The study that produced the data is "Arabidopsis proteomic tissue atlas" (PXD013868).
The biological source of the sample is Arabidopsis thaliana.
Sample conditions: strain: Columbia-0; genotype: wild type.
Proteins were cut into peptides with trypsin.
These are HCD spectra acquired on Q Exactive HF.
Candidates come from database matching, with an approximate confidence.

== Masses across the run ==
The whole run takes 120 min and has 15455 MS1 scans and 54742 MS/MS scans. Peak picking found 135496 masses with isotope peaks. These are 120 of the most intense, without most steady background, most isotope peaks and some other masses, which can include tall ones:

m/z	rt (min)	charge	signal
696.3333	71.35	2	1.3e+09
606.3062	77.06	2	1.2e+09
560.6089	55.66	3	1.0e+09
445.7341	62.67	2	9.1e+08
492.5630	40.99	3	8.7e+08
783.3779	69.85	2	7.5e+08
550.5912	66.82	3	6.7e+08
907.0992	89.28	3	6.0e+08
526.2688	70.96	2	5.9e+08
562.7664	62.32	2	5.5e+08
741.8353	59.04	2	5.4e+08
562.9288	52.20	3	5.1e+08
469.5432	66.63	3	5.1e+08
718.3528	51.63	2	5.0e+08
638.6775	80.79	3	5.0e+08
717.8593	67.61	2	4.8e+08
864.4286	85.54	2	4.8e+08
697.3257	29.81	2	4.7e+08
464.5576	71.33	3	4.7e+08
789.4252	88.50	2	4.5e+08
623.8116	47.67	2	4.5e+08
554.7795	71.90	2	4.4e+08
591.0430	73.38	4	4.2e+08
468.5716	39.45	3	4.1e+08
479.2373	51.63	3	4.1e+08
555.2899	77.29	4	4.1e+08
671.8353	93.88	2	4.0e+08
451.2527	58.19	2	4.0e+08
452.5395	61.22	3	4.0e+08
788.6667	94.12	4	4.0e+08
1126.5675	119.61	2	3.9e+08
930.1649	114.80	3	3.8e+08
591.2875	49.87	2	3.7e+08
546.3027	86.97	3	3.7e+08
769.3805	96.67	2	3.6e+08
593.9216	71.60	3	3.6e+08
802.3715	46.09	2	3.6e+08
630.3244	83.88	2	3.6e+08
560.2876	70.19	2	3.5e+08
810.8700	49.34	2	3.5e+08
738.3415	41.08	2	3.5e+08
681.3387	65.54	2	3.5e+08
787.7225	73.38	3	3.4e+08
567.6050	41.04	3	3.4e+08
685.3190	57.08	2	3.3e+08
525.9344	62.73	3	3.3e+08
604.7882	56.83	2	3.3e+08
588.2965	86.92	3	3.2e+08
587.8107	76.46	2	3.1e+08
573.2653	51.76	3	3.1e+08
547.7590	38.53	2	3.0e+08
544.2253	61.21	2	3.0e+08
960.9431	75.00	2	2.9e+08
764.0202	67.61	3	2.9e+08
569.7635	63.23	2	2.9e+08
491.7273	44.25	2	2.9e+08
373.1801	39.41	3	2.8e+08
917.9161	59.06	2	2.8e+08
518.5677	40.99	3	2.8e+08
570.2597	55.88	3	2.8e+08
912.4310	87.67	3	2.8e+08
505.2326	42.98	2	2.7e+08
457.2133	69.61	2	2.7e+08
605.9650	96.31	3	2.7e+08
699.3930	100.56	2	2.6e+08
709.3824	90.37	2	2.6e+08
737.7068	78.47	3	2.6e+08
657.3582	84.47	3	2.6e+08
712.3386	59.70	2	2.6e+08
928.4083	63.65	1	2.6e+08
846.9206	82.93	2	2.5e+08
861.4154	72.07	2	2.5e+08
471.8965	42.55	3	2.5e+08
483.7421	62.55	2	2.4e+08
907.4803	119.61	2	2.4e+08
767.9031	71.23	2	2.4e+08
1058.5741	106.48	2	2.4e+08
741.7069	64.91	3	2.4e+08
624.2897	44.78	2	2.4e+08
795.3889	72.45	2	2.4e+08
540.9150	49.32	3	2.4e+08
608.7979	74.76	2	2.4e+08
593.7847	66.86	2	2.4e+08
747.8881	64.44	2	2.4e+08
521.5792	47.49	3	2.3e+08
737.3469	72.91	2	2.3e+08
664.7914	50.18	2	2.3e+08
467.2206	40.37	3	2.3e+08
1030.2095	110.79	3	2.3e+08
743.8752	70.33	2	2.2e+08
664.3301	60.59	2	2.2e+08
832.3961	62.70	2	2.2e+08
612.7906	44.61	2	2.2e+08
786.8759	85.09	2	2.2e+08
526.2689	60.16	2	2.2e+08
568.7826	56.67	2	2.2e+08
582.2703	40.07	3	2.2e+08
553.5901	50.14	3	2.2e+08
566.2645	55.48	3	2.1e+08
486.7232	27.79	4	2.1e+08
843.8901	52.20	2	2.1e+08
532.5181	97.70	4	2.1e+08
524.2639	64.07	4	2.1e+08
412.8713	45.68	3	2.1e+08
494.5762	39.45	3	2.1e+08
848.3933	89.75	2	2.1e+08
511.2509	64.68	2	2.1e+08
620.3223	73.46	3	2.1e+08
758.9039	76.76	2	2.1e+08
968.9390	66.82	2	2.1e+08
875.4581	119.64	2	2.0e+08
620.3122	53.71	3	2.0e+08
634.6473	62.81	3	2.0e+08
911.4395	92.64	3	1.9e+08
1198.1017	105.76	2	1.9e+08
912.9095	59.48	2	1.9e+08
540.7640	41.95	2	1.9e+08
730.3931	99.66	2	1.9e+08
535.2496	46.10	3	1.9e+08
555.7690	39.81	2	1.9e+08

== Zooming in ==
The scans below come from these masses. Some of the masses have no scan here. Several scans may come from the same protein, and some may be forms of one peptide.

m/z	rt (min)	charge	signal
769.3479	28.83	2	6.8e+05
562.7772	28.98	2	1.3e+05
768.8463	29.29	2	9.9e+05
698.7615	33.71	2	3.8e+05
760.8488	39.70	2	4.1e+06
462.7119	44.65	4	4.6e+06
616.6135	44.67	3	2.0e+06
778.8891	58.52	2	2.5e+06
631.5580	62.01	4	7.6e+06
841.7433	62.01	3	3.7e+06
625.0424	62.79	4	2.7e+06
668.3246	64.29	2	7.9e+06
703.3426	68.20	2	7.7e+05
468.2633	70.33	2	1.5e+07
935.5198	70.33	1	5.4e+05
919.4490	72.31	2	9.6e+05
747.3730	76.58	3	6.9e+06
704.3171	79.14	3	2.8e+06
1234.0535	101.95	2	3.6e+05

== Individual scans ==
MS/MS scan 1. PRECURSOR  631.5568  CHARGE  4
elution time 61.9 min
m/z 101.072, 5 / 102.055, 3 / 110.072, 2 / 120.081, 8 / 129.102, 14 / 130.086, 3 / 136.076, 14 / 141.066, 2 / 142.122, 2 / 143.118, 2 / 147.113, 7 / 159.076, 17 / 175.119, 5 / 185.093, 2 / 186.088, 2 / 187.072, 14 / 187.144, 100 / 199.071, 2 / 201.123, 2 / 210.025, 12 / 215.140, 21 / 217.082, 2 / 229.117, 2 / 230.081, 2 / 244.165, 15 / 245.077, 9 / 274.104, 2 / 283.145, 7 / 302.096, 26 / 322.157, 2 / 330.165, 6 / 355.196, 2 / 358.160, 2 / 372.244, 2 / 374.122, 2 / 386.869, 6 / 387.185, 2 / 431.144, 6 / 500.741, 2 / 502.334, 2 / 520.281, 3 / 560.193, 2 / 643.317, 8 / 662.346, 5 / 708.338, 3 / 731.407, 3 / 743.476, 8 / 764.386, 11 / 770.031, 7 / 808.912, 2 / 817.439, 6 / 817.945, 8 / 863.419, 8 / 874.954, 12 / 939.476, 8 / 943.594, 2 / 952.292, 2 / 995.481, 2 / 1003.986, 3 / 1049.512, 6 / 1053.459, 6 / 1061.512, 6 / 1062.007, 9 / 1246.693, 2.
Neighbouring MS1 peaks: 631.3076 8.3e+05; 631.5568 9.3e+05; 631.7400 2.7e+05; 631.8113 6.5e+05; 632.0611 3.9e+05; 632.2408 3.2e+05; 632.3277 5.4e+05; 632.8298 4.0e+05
Peak assignments: imm(Q) (101.072), imm(E) (102.055), y1-H2O+ (129.102), y1-NH3+ (130.086), y1+ (147.113), DA-CO internal (159.076), DA internal (187.072), a2+ (187.144), SE-H2O internal (199.071), SI internal (201.123), b2+ (215.140), SE internal (217.082), ID internal (229.117), DE internal (245.077), DAD internal (302.096), b3+ (330.165), y6++ (372.244), DEE internal (374.122), DADE internal (431.144), y4+ (502.334), y13++ (731.407), y6+ (743.476), y21+++ (770.031), y15++ (817.439), y15++ 13C (817.945), y16++ (874.954), y17++ (939.476), y8+ (943.594), y18-NH3++ (995.481), y18++ (1003.986), y19++ (1061.512), y19++ 13C (1062.007), y11+ (1246.693)
Assignment: TIDADEEDGDSKSESSILQNLKK selected as M+1 (very high)

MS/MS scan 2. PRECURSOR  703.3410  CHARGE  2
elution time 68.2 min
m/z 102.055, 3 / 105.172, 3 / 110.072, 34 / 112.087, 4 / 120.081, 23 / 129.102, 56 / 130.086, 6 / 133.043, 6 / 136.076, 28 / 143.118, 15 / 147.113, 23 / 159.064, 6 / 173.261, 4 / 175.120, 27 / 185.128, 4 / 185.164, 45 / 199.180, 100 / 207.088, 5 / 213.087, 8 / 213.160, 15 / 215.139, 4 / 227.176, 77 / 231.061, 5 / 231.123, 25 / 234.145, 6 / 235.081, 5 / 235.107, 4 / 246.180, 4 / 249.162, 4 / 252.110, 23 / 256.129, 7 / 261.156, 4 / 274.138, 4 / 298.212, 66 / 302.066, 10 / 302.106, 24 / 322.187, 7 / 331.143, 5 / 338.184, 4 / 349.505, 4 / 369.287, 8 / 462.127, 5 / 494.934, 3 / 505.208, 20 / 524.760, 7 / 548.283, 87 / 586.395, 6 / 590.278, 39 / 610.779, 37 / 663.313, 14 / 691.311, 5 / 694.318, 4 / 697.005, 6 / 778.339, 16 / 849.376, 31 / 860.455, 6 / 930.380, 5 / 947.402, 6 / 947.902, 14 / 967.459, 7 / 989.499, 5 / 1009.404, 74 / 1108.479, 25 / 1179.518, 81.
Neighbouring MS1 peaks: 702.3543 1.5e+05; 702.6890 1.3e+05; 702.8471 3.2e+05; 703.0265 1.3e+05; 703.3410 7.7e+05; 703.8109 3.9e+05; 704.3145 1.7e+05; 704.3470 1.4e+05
Peak assignments: imm(E) (102.055), imm(R-NH3) (112.087), imm(F) (120.081), imm(C(cam)) (133.043), y1+ (175.120), IA internal (185.128), a2+ (199.180), DP internal (213.087), b2+ (227.176), DD internal (231.061), b3+ (298.212), y2+ (322.187), AVC[Carbamidomethyl] internal (331.143), C[Carbamidomethyl]ADD internal (462.127), y8++ (505.208), y4+ (548.283), y5+ (663.313), y6+ (778.339), y7+ (849.376), y8+ (1009.404), y9+ (1108.479), y10+ (1179.518)
Assignment: IIAVC[Carbamidomethyl]ADDPEFR (very high)

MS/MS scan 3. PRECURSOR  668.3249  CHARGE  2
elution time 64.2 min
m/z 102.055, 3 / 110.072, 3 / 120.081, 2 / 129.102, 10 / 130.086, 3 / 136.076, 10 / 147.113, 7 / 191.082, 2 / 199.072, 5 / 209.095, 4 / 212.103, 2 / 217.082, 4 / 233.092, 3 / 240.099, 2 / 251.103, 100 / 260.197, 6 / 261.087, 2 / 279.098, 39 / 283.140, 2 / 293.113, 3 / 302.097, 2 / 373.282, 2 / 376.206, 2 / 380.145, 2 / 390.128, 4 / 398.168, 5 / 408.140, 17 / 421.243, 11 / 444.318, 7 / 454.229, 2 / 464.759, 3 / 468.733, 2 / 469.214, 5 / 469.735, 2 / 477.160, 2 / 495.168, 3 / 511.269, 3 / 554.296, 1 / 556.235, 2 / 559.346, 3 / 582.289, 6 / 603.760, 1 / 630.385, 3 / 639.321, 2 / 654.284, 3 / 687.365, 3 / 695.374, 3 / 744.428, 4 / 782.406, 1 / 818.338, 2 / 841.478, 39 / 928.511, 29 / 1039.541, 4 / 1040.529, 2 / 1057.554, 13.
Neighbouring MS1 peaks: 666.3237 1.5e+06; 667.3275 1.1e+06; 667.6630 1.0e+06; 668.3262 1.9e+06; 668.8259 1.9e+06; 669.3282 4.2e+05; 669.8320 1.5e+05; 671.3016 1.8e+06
Peak assignments: imm(E) (102.055), y1-H2O+ (129.102), y1-NH3+ (130.086), imm(Y) (136.076), y1+ (147.113), ES-H2O internal (199.072), PN internal (212.103), ES internal (217.082), a2+ (251.103), y2+ (260.197), b2-H2O+ (261.087), b2+ (279.098), PNA internal (283.140), YE internal (293.113), y3+ (373.282), a3+ (380.145), b3-H2O+ (390.128), PNAD internal (398.168), b3+ (408.140), y8++ (421.243), y4+ (444.318), y9++ (464.759), b4-H2O+ (477.160), b4+ (495.168), y5+ (559.346), PNADAI internal (582.289), y6+ (630.385), y7+ (744.428), y8+ (841.478), y9+ (928.511), y10-H2O+ (1039.541), y10-NH3+ (1040.529), y10+ (1057.554)
Assignment: DYESPNADAILK (very high)

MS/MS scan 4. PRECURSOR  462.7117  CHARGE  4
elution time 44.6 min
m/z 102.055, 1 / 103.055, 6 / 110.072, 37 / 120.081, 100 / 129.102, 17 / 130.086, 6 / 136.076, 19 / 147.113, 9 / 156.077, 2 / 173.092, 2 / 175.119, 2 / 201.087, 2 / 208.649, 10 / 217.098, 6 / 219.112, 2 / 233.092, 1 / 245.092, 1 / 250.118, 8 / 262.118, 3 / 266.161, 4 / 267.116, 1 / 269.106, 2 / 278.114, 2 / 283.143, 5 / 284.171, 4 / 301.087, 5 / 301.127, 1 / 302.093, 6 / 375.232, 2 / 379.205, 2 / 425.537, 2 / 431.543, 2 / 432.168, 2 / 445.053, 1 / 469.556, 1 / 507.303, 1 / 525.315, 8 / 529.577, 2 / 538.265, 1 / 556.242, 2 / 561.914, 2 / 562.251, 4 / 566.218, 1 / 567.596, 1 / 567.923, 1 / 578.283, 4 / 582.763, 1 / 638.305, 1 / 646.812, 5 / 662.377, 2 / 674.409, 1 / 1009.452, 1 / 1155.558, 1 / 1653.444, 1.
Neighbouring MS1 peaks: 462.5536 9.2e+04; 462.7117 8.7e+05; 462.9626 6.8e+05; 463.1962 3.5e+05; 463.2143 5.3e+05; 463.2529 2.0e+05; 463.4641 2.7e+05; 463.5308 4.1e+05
Peak assignments: imm(H) (110.072), imm(F) (120.081), y1-H2O+ (129.102), y1-NH3+ (130.086), imm(Y) (136.076), y1+ (147.113), b2-NH3+ (245.092), NY-CO internal (250.118), b2+ (262.118), y2-H2O+ (266.161), MH internal (269.106), NY internal (278.114), y2+ (284.171), y11+++ (431.543), YMH internal (432.168), y5+ (525.315), y13+++ (529.577), y14+++ (567.596), b14+++ (567.923), y10++ (578.283), y11-NH3++ (638.305), y11++ (646.812), y6+ (662.377), y10+ (1155.558)
Assignment: FNYMHYDNTHGAIHK (very high)

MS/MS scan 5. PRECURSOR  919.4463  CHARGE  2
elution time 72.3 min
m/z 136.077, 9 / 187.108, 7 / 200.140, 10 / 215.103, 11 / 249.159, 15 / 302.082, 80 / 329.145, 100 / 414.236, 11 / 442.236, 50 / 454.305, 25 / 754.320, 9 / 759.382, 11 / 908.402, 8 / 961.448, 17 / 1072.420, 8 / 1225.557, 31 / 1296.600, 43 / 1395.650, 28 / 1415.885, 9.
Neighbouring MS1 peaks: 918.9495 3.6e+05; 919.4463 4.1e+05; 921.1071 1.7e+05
Peak assignments: imm(Y) (136.077), a2+ (187.108), b2+ (215.103), b3+ (329.145), a4+ (414.236), b4+ (442.236), y6+ (759.382), y8+ (961.448), y10+ (1225.557), y11+ (1296.600), y12+ (1395.650)
Assignment: DVNIVATYSDHYGNIR selected as M+1 (high)

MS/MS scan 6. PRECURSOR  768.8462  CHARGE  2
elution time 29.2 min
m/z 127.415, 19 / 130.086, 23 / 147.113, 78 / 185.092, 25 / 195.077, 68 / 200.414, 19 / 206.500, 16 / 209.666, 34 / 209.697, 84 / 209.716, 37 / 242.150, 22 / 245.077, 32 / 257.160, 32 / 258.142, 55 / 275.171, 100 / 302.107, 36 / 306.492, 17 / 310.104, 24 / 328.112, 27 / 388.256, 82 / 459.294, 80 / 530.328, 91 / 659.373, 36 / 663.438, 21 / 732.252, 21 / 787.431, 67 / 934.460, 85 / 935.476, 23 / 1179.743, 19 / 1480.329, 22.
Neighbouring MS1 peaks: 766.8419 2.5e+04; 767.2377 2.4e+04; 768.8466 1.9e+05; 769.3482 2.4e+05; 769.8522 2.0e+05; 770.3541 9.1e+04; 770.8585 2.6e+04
Peak assignments: y1-NH3+ (130.086), y1+ (147.113), IQ internal (242.150), DE internal (245.077), y2-H2O+ (257.160), y2-NH3+ (258.142), y2+ (275.171), b3-H2O+ (328.112), y3+ (388.256), y4+ (459.294), y5+ (530.328), y6+ (659.373), b6-H2O+ (732.252), y7+ (787.431), y8+ (934.460)
Assignment: ETDEQM[Oxidation]QEAAIQK (very high)

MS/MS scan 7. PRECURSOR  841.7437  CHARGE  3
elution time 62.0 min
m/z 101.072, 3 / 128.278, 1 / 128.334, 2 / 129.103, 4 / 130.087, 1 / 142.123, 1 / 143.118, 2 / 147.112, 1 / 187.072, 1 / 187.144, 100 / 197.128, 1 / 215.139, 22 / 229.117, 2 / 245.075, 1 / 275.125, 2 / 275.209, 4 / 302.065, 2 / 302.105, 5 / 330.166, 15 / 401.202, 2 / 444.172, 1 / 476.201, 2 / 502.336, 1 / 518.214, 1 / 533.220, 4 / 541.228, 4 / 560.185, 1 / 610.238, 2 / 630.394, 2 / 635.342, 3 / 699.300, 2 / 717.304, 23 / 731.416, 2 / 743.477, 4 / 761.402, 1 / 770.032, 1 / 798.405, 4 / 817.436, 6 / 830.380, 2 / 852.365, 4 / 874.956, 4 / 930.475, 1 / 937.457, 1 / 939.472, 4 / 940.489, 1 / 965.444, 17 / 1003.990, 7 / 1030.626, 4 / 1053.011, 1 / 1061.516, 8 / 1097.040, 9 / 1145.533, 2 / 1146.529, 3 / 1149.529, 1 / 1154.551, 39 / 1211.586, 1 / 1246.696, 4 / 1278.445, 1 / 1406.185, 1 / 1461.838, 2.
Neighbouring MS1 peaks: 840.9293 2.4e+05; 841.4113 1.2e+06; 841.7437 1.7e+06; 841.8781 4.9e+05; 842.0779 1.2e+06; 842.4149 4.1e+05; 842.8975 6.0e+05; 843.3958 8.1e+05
Peak assignments: imm(Q) (101.072), y1-H2O+ (129.103), y1-NH3+ (130.087), y1+ (147.112), DA internal (187.072), a2+ (187.144), b2-H2O+ (197.128), b2+ (215.139), ID internal (229.117), DE internal (245.075), y2+ (275.209), b3+ (330.166), b4+ (401.202), y4+ (502.336), y5+ (630.394), y13++ (731.416), y6+ (743.477), y21+++ (770.032), y15++ (817.436), y16++ (874.956), y17-H2O++ (930.475), y17++ (939.472), y18++ (1003.990), y9+ (1030.626), y19-NH3++ (1053.011), y19++ (1061.516), y20++ (1097.040), y21-H2O++ (1145.533), y21++ (1154.551), y11+ (1246.696), y13+ (1461.838)
Assignment: TIDADEEDGDSKSESSILQNLKK selected as M+1 (very high)

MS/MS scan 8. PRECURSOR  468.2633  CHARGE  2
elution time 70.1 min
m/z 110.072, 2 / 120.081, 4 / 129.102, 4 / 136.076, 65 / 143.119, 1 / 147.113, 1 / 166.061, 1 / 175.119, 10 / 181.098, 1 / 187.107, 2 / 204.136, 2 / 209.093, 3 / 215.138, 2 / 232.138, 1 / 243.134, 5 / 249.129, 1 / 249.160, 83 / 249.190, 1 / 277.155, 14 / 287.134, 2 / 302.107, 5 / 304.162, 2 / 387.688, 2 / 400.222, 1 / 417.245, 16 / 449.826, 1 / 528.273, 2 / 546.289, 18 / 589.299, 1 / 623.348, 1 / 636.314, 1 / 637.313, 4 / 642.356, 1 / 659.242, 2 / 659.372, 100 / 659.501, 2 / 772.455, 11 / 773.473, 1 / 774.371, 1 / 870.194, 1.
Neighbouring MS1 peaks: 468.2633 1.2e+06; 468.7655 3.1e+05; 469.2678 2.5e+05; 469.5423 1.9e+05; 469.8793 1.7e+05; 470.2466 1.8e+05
Peak assignments: imm(Y) (136.076), y1+ (175.119), LE-CO internal (215.138), LE internal (243.134), a2+ (249.160), b2+ (277.155), y2-NH3+ (287.134), y2+ (304.162), y3-NH3+ (400.222), y3+ (417.245), y4-H2O+ (528.273), y4+ (546.289), y5+ (659.372), y6+ (772.455)
Assignment: YILELER (very high)

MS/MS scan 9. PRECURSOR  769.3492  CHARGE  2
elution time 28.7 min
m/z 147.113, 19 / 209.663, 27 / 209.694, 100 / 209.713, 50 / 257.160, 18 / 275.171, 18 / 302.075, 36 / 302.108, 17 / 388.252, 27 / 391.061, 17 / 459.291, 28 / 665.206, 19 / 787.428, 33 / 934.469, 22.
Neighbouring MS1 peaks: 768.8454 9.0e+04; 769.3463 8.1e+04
Peak assignments: y1+ (147.113), y2-H2O+ (257.160), y2+ (275.171), y3+ (388.252), y4+ (459.291), y7+ (787.428), y8+ (934.469)
Assignment: ETDEQM[Oxidation]QEAAIQK selected as M+1 (very high)

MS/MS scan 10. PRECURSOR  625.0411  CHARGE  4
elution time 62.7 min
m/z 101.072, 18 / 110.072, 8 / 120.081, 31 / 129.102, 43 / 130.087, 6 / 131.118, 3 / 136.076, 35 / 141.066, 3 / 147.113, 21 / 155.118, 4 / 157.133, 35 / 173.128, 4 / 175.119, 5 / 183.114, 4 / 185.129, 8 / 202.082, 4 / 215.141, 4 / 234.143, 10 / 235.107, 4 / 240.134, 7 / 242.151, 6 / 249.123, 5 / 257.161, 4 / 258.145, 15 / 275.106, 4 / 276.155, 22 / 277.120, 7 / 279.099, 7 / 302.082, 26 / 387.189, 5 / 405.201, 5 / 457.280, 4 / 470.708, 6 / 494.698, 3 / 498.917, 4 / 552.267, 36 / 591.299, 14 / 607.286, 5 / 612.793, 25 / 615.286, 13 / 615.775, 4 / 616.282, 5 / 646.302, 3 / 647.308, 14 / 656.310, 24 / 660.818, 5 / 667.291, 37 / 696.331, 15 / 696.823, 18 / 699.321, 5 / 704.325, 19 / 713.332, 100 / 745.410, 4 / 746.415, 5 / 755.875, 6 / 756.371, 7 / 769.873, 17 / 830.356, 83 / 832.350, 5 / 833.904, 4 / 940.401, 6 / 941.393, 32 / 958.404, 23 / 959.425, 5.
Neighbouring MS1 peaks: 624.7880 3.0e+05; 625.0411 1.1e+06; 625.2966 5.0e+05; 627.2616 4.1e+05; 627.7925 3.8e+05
Peak assignments: imm(Q) (101.072), imm(H) (110.072), imm(F) (120.081), y1-H2O+ (129.102), y1-NH3+ (130.087), imm(Y) (136.076), y1+ (147.113), SN internal (202.082), b2-NH3+ (240.134), IQ internal (242.151), FE-CO internal (249.123), b2+ (257.161), y2-H2O+ (258.145), y2+ (276.155), FE internal (277.120), YD internal (279.099), y3-H2O+ (387.189), y3+ (405.201), b4+ (457.280), y7-H2O++ (470.708), y4+ (552.267), b10++ (612.793), b11-H2O++ (647.308), b11++ (656.310), y5+ (667.291), b12-H2O++ (704.325), b12++ (713.332), b13++ (769.873), y6+ (830.356), b14++ (833.904), y7-H2O+ (940.401), y7-NH3+ (941.393)
Assignment: KQSINLNHC[Carbamidomethyl]ESNIQYDFEEK selected as M+1 (very high)

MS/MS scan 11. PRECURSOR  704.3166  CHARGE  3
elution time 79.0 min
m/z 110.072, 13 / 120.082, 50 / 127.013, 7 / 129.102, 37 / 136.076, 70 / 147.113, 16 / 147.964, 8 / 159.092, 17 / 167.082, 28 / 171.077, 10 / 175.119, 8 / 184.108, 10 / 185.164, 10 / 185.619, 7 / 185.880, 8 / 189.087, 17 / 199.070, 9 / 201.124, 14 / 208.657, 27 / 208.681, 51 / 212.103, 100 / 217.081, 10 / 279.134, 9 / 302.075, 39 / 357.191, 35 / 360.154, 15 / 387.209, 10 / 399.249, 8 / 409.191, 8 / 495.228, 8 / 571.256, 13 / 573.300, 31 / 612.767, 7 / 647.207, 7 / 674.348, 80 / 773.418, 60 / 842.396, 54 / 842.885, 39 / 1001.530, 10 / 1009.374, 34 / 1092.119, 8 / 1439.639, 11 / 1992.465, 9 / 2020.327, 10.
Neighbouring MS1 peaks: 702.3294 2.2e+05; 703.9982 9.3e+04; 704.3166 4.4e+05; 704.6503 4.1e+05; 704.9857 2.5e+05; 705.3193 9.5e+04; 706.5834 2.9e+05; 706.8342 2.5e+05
Peak assignments: imm(H) (110.072), imm(F) (120.082), y1-H2O+ (129.102), imm(Y) (136.076), y1+ (147.113), y3-H2O++ (184.108), a2+ (189.087), b2-H2O+ (199.070), VT internal (201.124), PN internal (212.103), b2+ (217.081), PFD internal (360.154), y7++ (387.209), PNPFD internal (571.256), y5+ (573.300), y6+ (674.348), y7+ (773.418), y14++ (842.396), y9+ (1001.530), y12+ (1439.639)
Assignment: ESPNPFDYC[Carbamidomethyl]DIVTSTTHK (high)

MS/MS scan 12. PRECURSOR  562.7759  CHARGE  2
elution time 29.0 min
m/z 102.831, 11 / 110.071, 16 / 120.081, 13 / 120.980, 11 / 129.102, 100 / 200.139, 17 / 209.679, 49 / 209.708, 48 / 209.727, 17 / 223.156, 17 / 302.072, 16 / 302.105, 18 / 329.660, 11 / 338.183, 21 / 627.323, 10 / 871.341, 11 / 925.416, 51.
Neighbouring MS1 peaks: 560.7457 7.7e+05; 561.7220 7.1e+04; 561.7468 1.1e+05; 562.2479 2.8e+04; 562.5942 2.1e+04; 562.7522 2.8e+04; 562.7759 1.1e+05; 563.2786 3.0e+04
Peak assignments: imm(F) (120.081), b2+ (200.139), y8+ (925.416)
Assignment: KAEWFGSGSR (low)

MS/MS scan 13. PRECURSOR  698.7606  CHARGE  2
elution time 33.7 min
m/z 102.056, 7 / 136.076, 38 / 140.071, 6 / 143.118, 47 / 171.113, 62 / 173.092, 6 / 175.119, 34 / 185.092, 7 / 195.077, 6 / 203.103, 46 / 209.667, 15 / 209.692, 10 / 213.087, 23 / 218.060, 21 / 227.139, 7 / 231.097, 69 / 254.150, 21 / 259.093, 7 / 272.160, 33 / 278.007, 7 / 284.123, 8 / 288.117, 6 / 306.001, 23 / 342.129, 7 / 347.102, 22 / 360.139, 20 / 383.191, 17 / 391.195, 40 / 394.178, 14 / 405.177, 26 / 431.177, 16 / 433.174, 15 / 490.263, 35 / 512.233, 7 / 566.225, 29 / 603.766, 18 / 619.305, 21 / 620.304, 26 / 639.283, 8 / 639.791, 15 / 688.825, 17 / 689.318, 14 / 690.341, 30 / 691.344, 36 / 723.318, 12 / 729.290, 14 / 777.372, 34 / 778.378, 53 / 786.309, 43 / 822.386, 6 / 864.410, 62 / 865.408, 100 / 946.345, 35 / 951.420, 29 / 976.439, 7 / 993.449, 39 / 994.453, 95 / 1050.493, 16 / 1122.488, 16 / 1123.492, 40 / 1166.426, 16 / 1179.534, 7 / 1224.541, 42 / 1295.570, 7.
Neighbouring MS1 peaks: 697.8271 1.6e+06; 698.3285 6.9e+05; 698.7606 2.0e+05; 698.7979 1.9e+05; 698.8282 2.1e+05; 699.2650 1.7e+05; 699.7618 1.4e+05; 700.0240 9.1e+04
Peak assignments: a1+ (102.056), imm(Y) (136.076), a2+ (203.103), b2-H2O+ (213.087), b2+ (231.097), b3+ (288.117), y3+ (394.178), b4-H2O+ (433.174), y5+ (566.225), y6+ (729.290), y7+ (786.309), y8+ (946.345), y10+ (1166.426)
Assignment: ETGYC[Carbamidomethyl]GYGDSC[Carbamidomethyl]K (very high)
Probably mixed in: VATEESSAEVTDR (2+), giving b2+ (171.113), y1+ (175.119), b3+ (272.160), y3+ (391.195), y4+ (490.263), y5+ (619.305), y6+ (690.341), y7+ (777.372), y8+ (864.410), y9+ (993.449), y10+ (1122.488)

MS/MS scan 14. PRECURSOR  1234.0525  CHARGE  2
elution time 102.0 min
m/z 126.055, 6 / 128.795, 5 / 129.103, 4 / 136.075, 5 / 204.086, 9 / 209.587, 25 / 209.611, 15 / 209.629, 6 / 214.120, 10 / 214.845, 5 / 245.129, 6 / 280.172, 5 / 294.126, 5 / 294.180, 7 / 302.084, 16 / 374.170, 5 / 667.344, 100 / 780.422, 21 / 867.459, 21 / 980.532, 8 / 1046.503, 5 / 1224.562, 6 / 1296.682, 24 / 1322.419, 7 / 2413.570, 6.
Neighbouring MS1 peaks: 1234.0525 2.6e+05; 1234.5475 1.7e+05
Peak assignments: y1-H2O+ (129.103), imm(Y) (136.075), b2+ (214.120), PF internal (245.129), y2+ (294.180), PFE internal (374.170), y5+ (667.344), y6+ (780.422), y7+ (867.459), y11+ (1296.682)
Assignment: VNYSDGC[Carbamidomethyl]DC[Carbamidomethyl]VSTQLSLPFEFK selected as M+1 (high)

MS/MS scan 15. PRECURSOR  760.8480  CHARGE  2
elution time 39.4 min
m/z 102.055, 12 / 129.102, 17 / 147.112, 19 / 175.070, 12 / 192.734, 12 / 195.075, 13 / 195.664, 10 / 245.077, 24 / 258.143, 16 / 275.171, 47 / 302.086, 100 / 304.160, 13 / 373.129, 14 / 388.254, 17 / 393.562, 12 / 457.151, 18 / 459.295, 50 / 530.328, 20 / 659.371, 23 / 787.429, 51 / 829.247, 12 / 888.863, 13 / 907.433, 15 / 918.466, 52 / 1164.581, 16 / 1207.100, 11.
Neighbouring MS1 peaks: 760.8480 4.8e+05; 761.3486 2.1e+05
Against scan 6, this peptide measures about 16.00 Da lighter. The peaks in common include that scan's y1+, y2+, y3+, y4+, y5+, y6+ and y7+. Moved by the same mass: scan 6's y8+ to 918.466.
Peak assignments: a1+ (102.055), y1-H2O+ (129.102), y1+ (147.112), DE internal (245.077), y2-NH3+ (258.143), y2+ (275.171), y3+ (388.254), b4-H2O+ (457.151), y4+ (459.295), y5+ (530.328), y6+ (659.371), y7+ (787.429), y8+ (918.466)
Assignment: ETDEQMQEAAIQK (very high)

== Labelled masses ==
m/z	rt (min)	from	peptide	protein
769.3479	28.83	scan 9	ETDEQM[Oxidation]QEAAIQK selected as M+1	GAUT3
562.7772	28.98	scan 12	KAEWFGSGSR (only a guess)	ADP-ribosyl cyclase/cyclic ADP-ribose hydrolase (A0A346XQE6) (or a close relative), if the peptide is right
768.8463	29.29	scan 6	ETDEQM[Oxidation]QEAAIQK	GAUT3
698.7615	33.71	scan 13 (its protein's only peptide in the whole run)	ETGYC[Carbamidomethyl]GYGDSC[Carbamidomethyl]K	At5g06420 (or a close relative) (rests on one peptide)
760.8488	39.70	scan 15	ETDEQMQEAAIQK	GAUT3
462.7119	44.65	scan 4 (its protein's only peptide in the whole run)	FNYMHYDNTHGAIHK	AmmeMemoRadiSam system protein B (Q9SIR5) (rests on one peptide)
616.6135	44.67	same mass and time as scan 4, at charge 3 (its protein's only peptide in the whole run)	FNYMHYDNTHGAIHK	AmmeMemoRadiSam system protein B (Q9SIR5) (rests on one peptide)
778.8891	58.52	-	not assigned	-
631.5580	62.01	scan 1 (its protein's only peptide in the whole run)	TIDADEEDGDSKSESSILQNLKK selected as M+1	At5g06420 (or a close relative) (rests on one peptide)
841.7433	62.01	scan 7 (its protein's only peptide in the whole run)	TIDADEEDGDSKSESSILQNLKK selected as M+1	At5g06420 (or a close relative) (rests on one peptide)
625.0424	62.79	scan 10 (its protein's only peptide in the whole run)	KQSINLNHC[Carbamidomethyl]ESNIQYDFEEK selected as M+1	SHM6 (rests on one peptide)
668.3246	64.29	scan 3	DYESPNADAILK	GAUT3
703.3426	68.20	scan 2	IIAVC[Carbamidomethyl]ADDPEFR	PPA2
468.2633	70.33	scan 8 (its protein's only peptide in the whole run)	YILELER	BZIP18 (rests on one peptide)
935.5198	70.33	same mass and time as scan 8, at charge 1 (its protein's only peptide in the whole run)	YILELER	BZIP18 (rests on one peptide)
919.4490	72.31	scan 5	DVNIVATYSDHYGNIR selected as M+1	GAUT3
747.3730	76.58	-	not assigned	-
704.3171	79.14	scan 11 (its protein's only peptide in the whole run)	ESPNPFDYC[Carbamidomethyl]DIVTSTTHK	SHM6 (rests on one peptide)
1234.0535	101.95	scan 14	VNYSDGC[Carbamidomethyl]DC[Carbamidomethyl]VSTQLSLPFEFK selected as M+1	SRT1

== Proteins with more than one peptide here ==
- Scans 1, 7 and 13: 2 peptides of Zinc finger CCCH domain-containing protein 51 (At5g06420, Q9FNG6). These scans cover residues 84-106 and 246-257 of its 378 residues. Each could also come from a close relative.
- Scans 3, 5, 6, 9 and 15: 3 peptides of Probable galacturonosyltransferase 3 (GAUT3, Q0WQD2). These scans cover residues 66-81, 178-190 and 208-219 of its 680 residues.
- Scans 10 and 11: 2 peptides of Serine hydroxymethyltransferase 6 (SHM6, Q9LM59). These scans cover residues 357-374 and 394-413 of its 599 residues.